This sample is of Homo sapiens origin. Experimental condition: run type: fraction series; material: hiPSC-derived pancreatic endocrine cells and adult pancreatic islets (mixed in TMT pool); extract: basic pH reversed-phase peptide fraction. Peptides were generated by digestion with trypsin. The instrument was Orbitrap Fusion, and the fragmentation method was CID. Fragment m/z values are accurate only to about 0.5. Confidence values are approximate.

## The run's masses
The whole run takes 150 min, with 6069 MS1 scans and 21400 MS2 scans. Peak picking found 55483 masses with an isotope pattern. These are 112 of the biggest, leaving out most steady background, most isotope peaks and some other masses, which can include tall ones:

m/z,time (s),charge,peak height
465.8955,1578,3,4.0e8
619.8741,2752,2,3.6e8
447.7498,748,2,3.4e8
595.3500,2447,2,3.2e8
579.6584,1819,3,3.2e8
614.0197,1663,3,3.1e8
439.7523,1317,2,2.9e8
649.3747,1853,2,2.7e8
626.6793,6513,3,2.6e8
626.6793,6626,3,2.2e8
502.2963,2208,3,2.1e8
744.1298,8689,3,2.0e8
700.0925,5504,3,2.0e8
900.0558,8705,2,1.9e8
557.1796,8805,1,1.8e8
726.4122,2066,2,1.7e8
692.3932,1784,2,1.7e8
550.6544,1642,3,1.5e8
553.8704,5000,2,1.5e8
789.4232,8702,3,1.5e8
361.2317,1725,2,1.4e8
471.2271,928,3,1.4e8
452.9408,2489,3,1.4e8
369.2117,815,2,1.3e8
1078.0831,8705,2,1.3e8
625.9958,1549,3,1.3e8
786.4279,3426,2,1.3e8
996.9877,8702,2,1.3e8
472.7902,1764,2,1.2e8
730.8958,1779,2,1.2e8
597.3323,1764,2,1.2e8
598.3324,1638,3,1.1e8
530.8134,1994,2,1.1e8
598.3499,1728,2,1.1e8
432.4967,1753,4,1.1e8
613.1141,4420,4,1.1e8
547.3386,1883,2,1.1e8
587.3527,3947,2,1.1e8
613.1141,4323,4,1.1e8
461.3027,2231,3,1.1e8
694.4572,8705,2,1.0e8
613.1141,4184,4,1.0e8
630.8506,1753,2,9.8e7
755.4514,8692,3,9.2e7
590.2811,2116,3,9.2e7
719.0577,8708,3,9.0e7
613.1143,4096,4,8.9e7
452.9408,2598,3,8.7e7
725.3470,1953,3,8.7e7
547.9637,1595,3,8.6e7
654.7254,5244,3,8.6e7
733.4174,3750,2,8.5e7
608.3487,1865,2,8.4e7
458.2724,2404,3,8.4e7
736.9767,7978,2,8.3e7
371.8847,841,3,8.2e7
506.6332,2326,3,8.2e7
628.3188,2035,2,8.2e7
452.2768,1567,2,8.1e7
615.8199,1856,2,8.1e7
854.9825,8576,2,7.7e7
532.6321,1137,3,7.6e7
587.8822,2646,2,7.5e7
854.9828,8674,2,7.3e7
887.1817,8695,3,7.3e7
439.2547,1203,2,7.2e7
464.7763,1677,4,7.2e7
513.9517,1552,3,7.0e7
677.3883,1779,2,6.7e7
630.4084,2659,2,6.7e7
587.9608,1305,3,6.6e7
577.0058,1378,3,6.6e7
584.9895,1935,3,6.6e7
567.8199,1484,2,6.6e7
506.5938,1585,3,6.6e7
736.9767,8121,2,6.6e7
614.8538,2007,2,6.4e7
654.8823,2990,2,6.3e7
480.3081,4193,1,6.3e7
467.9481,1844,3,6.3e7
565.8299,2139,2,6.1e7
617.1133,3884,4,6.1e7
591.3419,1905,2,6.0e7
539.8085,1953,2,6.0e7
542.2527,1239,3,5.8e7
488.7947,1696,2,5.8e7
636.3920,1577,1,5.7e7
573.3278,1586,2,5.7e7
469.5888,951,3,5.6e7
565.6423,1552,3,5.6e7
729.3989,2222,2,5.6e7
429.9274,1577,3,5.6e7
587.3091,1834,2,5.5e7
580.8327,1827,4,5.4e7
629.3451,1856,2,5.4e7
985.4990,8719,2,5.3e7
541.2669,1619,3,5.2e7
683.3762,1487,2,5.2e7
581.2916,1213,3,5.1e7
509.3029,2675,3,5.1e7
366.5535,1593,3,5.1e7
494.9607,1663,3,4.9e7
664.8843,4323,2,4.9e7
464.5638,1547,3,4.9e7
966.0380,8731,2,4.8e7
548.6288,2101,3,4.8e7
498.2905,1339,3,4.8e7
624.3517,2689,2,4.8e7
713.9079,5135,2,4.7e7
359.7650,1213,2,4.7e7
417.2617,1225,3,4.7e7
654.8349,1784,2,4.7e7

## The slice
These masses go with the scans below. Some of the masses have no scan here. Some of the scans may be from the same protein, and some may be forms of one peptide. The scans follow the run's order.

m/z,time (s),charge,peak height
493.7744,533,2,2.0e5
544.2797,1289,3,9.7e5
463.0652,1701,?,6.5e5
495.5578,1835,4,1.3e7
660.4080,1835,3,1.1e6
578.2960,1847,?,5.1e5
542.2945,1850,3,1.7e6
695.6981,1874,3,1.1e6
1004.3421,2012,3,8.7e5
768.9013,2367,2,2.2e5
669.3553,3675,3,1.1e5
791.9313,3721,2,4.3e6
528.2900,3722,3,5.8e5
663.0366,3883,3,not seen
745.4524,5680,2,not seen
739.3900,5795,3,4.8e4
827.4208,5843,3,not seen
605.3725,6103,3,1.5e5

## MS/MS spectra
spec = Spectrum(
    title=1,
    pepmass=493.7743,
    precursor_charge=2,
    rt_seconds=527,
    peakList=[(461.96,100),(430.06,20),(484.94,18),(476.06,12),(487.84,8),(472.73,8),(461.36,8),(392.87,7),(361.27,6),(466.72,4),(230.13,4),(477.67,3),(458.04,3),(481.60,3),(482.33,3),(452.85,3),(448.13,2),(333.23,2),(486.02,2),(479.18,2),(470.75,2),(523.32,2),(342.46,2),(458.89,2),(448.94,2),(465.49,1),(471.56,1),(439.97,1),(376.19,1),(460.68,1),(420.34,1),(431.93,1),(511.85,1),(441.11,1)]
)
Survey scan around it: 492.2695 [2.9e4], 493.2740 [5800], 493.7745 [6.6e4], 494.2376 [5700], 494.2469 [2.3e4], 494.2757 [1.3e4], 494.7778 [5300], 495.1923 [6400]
Ions assigned: -
Peptide: no confident match

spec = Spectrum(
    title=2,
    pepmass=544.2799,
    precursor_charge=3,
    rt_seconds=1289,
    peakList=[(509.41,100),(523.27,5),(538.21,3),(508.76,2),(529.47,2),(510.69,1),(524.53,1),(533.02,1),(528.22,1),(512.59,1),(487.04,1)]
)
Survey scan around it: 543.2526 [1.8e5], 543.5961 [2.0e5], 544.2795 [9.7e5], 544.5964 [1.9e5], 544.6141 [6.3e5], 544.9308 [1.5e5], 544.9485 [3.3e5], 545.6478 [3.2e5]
Ions assigned:
523.27	y10²⁺
Peptide: (tmt)-EVQAEQPSSSSPR (low, 60%)
From: RNA-binding motif protein, X-linked 2 (RBMX2, Q9Y388), if the peptide is right

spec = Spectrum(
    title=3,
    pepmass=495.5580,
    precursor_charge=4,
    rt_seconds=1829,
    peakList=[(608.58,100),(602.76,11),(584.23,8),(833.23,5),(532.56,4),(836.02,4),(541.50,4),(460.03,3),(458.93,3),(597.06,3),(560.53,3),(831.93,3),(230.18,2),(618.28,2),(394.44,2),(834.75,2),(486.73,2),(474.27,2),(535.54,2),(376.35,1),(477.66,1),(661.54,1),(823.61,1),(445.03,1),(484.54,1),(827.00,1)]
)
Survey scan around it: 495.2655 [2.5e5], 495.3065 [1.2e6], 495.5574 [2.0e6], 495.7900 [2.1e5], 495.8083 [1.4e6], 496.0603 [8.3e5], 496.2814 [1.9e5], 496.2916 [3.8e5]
Ions assigned:
532.56	y5²⁺
597.06	y6²⁺
560.53	y8³⁺
394.44	b3²⁺
458.93	b4²⁺
Peptide: (tmt)-AK(tmt)EEGSWK(tmt)K(tmt) (fairly high, 90%)
From: Sodium/potassium-transporting ATPase subunit beta-1 (ATP1B1, P05026)

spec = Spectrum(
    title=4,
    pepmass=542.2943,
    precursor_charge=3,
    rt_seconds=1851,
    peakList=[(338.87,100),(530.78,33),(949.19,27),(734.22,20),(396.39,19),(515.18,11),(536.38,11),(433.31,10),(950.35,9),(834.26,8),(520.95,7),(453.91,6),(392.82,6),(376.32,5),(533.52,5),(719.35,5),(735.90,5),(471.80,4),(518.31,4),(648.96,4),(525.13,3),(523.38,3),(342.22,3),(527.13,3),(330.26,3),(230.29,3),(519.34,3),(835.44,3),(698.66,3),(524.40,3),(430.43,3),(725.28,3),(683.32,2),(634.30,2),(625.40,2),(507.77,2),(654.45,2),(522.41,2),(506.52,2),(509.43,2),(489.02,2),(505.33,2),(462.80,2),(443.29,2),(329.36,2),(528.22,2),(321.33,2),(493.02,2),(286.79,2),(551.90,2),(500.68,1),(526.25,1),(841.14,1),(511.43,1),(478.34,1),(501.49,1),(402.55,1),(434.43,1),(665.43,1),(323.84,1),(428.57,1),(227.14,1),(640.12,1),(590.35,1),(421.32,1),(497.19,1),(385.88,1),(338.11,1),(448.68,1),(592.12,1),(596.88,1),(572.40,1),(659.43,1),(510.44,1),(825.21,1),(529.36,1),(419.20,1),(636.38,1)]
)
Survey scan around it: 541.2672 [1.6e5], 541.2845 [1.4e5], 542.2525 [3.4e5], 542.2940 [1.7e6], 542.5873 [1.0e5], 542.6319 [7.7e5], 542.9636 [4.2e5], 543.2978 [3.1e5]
Ions assigned:
376.32	y1
433.31	y2
338.87	y4²⁺
396.39	y5²⁺
453.91	y6²⁺
518.31	y7²⁺
648.96	y9²⁺
719.35	b4
834.26	b5
949.19	b6
625.40	b9²⁺
536.38	precursor-H2O³⁺
434.43	y2 M+1
835.44	b5 M+1
950.35	b6 M+1
Peptide: (tmt)-VNFEDDSRGK(tmt) (high, 99%)
From: Protein transport protein Sec31A (SEC31A, O94979)

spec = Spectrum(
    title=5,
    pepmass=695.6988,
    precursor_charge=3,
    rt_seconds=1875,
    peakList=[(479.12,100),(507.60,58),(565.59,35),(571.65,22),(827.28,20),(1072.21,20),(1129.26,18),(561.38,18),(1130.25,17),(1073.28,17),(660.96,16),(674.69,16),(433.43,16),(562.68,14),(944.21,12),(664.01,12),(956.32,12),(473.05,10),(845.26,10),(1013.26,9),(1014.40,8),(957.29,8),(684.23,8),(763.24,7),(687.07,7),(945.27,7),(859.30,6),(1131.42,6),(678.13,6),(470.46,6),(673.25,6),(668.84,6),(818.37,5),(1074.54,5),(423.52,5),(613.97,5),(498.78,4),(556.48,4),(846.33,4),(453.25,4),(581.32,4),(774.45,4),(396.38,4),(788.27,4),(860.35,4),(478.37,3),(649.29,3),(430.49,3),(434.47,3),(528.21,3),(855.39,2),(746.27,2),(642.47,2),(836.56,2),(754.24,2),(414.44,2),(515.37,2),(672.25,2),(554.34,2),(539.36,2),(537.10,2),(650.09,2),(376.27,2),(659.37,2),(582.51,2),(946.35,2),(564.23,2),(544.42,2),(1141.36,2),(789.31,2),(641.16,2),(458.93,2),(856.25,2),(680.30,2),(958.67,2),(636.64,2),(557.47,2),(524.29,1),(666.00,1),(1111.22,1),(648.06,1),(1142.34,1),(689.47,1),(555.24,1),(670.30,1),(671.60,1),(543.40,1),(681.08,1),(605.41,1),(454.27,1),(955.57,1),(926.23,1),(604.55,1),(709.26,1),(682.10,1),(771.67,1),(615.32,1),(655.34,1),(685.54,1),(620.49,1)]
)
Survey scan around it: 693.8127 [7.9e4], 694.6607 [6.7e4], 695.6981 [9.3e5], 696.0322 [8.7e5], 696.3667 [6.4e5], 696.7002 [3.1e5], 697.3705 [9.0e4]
Ions assigned:
561.38	y3
746.27	y5
859.30	y6
956.32	y7
479.12	y7²⁺
1013.26	y8
507.60	y8²⁺
571.65	y9²⁺
649.29	y11²⁺
788.27	b6
845.26	b7
944.21	b8
473.05	b8²⁺
1072.21	b9
1129.26	b10
565.59	b10²⁺
827.28	b7-H2O or b15²⁺
789.31	b6 M+1
860.35	y6 M+1
945.27	b8 M+1
957.29	y7 M+1
1073.28	b9 M+1
Peptide: (tmt)-GPMGSEGVQGPP(ox)GQQGK(tmt) (fairly high, 90%)
From: Collagen alpha-6(IV) chain (COL4A6, Q14031)

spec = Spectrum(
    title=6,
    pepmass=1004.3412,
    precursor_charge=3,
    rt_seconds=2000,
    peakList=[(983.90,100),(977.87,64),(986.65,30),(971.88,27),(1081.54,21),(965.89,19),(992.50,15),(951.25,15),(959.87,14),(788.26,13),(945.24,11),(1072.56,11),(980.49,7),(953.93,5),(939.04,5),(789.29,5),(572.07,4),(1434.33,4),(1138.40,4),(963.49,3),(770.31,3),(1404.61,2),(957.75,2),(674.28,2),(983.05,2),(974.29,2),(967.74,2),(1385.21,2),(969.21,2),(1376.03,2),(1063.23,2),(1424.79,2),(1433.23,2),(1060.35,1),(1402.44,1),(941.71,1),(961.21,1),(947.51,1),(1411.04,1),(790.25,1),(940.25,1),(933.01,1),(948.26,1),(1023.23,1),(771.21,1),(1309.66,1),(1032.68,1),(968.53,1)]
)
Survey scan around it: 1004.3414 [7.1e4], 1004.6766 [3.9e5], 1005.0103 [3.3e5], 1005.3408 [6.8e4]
Ions assigned: -
Peptide: unknown

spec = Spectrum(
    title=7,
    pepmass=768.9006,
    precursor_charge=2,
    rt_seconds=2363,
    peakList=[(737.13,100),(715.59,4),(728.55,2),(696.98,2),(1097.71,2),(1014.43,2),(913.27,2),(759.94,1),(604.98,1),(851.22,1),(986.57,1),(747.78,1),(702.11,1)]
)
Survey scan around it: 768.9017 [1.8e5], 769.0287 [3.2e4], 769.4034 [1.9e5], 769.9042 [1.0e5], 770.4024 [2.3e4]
Ions assigned: -
Peptide: (tmt)-GQC(cam)YLYM(ox)K(tmt) (fairly high, 90%)
From: Protein MAK16 homolog (MAK16, Q9BXY0)

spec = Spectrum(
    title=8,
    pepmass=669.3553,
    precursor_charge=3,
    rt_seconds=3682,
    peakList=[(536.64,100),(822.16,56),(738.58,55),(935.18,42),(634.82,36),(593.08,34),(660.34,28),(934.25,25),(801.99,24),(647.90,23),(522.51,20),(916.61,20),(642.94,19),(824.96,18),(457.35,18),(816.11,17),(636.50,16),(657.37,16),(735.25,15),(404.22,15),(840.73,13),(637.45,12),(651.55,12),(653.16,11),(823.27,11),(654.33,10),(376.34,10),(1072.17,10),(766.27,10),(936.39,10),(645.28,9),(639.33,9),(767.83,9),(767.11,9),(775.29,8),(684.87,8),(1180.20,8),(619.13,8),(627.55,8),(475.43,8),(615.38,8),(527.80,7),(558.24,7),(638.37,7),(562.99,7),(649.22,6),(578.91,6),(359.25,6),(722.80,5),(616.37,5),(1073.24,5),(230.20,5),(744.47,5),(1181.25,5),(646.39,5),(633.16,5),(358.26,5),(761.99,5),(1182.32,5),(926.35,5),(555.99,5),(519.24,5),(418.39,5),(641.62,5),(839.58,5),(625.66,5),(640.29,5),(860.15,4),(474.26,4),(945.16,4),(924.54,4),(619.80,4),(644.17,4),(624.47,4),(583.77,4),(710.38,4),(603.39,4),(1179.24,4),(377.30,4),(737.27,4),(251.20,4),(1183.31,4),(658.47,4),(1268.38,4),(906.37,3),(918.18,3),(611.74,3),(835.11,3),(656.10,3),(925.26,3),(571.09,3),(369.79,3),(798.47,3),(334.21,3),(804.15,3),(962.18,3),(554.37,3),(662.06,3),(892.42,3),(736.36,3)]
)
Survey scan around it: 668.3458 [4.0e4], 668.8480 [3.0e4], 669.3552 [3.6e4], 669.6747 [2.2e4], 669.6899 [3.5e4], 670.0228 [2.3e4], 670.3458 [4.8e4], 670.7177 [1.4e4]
Ions assigned:
404.22	y4
519.24	y5
735.25	y7
822.16	y8
935.18	y9
1072.17	y10
1268.38	y12
634.82	y12²⁺
775.29	y15²⁺
824.96	y16²⁺
457.35	b2
554.37	b3
738.58	b5
593.08	b9²⁺
636.50	b10²⁺
744.47	b12²⁺
801.99	b13²⁺
766.27	y15-H2O²⁺
639.33	a4
536.64	y10²⁺ or b8²⁺
916.61	b16²⁺ or b7-H2O
736.36	y7 M+1
823.27	y8 M+1
1073.24	y10 M+1
Peptide: (tmt)-QVPIAPVHLSSEDGGDR (high, 99%)
From: Myosin phosphatase Rho-interacting protein (MPRIP, Q6WCQ1)

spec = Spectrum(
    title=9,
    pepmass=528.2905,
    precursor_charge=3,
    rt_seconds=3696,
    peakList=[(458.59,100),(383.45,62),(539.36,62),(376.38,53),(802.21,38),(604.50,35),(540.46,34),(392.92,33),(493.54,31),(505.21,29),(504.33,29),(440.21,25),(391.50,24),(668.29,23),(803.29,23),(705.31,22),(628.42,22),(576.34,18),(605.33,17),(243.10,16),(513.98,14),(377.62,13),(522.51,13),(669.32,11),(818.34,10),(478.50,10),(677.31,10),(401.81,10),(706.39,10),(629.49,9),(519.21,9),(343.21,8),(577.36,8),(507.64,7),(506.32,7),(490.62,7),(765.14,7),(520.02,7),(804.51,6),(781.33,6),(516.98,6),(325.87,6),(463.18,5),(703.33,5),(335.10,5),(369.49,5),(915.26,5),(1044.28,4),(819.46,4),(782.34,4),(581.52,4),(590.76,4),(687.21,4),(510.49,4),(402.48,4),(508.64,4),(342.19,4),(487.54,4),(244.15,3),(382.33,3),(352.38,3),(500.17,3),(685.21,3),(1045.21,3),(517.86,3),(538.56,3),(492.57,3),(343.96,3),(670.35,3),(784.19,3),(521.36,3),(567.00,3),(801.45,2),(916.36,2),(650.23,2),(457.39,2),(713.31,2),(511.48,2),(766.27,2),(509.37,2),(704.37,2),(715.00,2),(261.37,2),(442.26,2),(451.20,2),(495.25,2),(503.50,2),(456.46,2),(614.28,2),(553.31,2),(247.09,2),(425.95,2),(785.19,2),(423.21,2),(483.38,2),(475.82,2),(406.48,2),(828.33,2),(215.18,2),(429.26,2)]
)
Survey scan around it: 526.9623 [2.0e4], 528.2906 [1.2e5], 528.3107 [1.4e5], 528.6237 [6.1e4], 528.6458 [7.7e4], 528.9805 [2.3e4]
Ions assigned:
376.38	y1
539.36	y2
668.29	y3
781.33	y4
391.50	y4²⁺
519.21	b2
703.33	b4
802.21	b5
401.81	b5²⁺
458.59	b6²⁺
604.50	b8²⁺
343.21	b4-H2O²⁺
392.92	b5-H2O²⁺
513.98	b7-H2O²⁺
669.32	y3 M+1
704.37	b4 M+1
803.29	b5 M+1
Peptide: (tmt)-EC(cam)PSVLEYK(tmt) (high, 99%)
From: Phosphoserine aminotransferase (PSAT1, Q9Y617)

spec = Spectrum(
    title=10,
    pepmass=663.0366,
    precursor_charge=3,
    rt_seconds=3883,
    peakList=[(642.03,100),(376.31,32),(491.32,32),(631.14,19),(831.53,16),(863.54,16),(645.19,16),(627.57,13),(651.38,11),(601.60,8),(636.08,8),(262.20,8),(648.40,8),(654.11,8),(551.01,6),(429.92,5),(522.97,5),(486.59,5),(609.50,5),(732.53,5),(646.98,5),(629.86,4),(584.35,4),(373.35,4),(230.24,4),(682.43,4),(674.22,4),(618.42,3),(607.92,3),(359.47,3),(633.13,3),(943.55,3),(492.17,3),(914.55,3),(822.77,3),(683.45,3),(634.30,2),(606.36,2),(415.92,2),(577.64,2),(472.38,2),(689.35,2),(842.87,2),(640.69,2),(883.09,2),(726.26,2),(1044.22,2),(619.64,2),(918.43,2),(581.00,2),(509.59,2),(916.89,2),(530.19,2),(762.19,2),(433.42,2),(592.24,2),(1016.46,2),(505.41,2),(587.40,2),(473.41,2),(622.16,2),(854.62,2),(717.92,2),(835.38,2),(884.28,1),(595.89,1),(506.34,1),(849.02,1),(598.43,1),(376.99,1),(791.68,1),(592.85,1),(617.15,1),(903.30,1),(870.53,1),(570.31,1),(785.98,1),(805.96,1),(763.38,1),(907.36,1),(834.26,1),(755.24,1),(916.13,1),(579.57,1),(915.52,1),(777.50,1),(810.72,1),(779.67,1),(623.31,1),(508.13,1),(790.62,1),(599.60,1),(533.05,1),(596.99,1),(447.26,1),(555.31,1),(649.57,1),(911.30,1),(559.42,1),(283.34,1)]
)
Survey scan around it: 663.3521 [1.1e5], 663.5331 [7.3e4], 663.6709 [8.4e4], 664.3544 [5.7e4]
Ions assigned:
262.20	y2
373.35	b3²⁺
429.92	b4²⁺
551.01	b6²⁺
601.60	b7²⁺
732.53	b9²⁺
863.54	b11²⁺
Peptide: (tmt)-K(tmt)SAIIETYVM(ox)DSR (high, 99%)
From: GRIP1-associated protein 1 (GRIPAP1, Q4V328)

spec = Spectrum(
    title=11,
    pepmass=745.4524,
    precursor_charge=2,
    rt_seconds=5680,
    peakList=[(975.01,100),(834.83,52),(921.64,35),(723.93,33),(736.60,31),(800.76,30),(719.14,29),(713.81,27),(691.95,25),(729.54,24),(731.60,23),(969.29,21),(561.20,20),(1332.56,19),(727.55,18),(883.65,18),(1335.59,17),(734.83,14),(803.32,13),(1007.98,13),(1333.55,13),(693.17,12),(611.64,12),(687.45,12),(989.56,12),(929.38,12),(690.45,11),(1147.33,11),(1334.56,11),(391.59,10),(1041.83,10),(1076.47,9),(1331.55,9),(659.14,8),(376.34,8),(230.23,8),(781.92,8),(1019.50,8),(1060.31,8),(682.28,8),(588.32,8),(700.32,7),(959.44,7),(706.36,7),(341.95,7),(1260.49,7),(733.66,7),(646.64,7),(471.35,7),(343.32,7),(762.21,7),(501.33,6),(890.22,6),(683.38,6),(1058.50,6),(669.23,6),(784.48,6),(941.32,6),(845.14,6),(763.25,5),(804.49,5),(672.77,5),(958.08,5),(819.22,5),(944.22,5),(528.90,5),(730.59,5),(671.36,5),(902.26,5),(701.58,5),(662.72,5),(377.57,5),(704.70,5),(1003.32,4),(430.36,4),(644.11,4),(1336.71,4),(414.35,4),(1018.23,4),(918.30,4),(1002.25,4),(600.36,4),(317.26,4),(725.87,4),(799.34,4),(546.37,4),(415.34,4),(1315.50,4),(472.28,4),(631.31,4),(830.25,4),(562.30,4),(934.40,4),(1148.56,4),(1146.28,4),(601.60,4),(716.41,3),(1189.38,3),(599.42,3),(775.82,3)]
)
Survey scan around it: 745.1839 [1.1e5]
Ions assigned:
376.34	y1
561.20	y3
690.45	y4
803.32	y5
989.56	y7
317.26	b1
430.36	b2
501.33	b3
588.32	b4
687.45	b5
929.38	b7
736.60	precursor-H2O²⁺
562.30	y3 M+1
804.49	y5 M+1
Peptide: (tmt)-SLASVLEGQK(tmt) (fairly high, 90%)
From: Lysine-specific demethylase 6B (KDM6B, O15054)

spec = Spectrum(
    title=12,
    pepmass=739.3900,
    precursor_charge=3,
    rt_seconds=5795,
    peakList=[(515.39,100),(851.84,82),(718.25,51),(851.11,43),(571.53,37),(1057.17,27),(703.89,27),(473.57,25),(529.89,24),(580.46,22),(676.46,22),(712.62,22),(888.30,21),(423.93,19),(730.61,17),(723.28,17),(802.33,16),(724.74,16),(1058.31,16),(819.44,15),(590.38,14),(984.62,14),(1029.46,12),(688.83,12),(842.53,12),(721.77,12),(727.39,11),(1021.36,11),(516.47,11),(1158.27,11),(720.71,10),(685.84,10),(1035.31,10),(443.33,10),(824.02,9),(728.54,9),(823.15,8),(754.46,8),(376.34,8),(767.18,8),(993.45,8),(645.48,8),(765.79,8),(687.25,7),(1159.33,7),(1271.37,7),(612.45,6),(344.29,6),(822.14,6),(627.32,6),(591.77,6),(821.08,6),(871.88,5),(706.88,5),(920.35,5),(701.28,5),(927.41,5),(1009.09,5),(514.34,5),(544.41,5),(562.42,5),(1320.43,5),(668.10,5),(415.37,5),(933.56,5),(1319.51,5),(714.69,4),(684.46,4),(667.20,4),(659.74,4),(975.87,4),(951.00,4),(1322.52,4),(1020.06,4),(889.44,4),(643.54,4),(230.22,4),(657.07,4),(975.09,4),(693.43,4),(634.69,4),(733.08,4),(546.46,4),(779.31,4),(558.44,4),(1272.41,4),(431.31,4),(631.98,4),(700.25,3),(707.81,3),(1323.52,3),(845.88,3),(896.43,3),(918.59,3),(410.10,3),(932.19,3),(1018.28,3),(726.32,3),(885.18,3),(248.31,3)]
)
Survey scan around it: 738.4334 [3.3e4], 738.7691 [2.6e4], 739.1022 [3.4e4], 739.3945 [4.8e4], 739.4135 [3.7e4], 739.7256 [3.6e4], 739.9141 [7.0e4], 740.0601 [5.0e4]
Ions assigned:
1057.17	y9
1158.27	y10
685.84	y12²⁺
754.46	y13²⁺
851.84	y15²⁺
515.39	b3
612.45	b4
423.93	b6²⁺
473.57	b7²⁺
580.46	b9²⁺
693.43	b11²⁺
871.88	b14²⁺
1021.36	b17²⁺
842.53	y15-H2O²⁺
927.41	b7-H2O
571.53	b9-H2O²⁺ or y5
516.47	b3 M+1
1058.31	y9 M+1
1159.33	y10 M+1
Peptide: (tmt)-GIDPPHVLTPEM(ox)IPPSDR (high, 99%)
From: Epidermal growth factor receptor substrate 15 (EPS15, P42566)

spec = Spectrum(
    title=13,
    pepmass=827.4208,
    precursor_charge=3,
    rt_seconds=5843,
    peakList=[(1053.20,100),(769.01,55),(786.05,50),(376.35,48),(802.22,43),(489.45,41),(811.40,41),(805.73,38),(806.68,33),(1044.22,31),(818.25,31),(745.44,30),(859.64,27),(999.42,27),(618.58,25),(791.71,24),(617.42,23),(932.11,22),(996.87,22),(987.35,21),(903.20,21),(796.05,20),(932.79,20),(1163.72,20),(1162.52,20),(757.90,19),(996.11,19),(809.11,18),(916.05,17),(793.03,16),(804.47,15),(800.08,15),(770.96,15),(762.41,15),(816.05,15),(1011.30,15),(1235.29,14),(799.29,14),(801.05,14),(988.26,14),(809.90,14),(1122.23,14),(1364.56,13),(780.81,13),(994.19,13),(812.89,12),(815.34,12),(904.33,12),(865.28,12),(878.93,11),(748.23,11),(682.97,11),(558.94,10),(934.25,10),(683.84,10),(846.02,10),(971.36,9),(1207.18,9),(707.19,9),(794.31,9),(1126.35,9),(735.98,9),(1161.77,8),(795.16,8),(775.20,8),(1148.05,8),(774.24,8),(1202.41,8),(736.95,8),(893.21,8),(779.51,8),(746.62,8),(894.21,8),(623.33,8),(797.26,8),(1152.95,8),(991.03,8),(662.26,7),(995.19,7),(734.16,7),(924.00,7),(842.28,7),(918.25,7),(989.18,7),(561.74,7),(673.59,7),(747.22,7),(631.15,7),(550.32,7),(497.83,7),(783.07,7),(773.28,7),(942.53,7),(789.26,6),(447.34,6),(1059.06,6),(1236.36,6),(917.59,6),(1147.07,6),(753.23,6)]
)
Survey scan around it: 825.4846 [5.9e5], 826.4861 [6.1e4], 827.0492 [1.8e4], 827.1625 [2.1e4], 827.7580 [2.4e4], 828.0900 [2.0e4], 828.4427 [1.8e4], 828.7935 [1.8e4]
Ions assigned:
376.35	y1
489.45	y2
617.42	y3
745.44	y4
859.64	y5
558.94	y7²⁺
623.33	y8²⁺
865.28	b5
618.58	b8²⁺
1364.56	b9
682.97	b9²⁺
811.40	b11²⁺
932.79	b13²⁺
996.87	b14²⁺
1053.20	b15²⁺
1044.22	b15-H2O²⁺
746.62	y4 M+1
Peptide: (tmt)-LC(cam)SQM(ox)EQLEQENQQLK(tmt) (high, 99%)
From: GRIP1-associated protein 1 (GRIPAP1, Q4V328)

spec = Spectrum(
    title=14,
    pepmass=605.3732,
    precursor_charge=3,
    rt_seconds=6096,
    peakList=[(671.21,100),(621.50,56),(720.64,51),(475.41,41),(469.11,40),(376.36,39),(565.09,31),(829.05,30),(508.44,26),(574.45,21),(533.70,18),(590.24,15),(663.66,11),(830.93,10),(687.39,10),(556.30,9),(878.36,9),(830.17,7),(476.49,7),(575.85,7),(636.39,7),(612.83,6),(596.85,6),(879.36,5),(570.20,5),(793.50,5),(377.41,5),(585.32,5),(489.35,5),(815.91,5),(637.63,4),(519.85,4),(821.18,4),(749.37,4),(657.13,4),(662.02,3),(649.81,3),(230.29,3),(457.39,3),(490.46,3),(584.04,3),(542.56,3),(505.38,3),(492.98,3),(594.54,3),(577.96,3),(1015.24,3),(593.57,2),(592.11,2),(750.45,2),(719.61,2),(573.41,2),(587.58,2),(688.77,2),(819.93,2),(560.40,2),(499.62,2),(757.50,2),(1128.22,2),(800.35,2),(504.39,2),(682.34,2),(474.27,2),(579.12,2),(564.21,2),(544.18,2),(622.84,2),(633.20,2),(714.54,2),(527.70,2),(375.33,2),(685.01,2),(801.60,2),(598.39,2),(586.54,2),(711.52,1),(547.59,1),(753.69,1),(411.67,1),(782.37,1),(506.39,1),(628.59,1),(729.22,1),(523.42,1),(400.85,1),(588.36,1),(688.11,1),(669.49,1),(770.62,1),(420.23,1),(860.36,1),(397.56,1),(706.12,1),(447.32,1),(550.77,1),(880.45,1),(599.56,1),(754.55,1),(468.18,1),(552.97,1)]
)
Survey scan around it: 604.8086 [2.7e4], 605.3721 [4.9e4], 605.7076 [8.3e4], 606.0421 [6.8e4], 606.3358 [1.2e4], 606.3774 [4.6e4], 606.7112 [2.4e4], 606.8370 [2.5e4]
Ions assigned:
376.36	y1
489.35	y2
636.39	y3
749.37	y4
878.36	y5
757.50	y8²⁺
469.11	b4²⁺
533.70	b5²⁺
590.24	b6²⁺
663.66	b7²⁺
793.50	a3
377.41	y1 M+1
879.36	y5 M+1
Peptide: (tmt)-AK(tmt)YDEIFLK(tmt) (high, 99%)
From: Epidermal growth factor receptor substrate 15 (EPS15, P42566)

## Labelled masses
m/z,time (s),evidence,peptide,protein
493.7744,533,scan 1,unlabelled,-
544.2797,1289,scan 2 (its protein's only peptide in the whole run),(tmt)-EVQAEQPSSSSPR (uncertain),"RBMX2, if the peptide is right (rests on one peptide)"
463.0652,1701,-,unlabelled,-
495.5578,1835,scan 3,(tmt)-AK(tmt)EEGSWK(tmt)K(tmt),ATP1B1
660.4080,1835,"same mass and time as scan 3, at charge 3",(tmt)-AK(tmt)EEGSWK(tmt)K(tmt),ATP1B1
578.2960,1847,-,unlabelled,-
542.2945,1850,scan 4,(tmt)-VNFEDDSRGK(tmt),SEC31A
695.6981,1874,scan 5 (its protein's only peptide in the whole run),(tmt)-GPMGSEGVQGPP(ox)GQQGK(tmt),COL4A6 (rests on one peptide)
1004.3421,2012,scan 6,unlabelled,-
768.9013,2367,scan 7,(tmt)-GQC(cam)YLYM(ox)K(tmt),MAK16
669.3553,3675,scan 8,(tmt)-QVPIAPVHLSSEDGGDR,MPRIP
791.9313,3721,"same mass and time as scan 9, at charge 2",(tmt)-EC(cam)PSVLEYK(tmt),PSAT1
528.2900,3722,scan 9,(tmt)-EC(cam)PSVLEYK(tmt),PSAT1
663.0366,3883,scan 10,(tmt)-K(tmt)SAIIETYVM(ox)DSR,GRIPAP1
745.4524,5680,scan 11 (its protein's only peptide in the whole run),(tmt)-SLASVLEGQK(tmt),KDM6B (rests on one peptide)
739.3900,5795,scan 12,(tmt)-GIDPPHVLTPEM(ox)IPPSDR,EPS15
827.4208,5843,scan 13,(tmt)-LC(cam)SQM(ox)EQLEQENQQLK(tmt),GRIPAP1
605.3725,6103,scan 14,(tmt)-AK(tmt)YDEIFLK(tmt),EPS15

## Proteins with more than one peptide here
- Scans 10 and 13: 2 peptides of GRIP1-associated protein 1 (GRIPAP1, Q4V328). These scans cover residues 103-118 and 746-758 of its 841 residues.
- Scans 12 and 14: 2 peptides of Epidermal growth factor receptor substrate 15 (EPS15, P42566). These scans cover residues 226-234 and 296-313 of its 896 residues.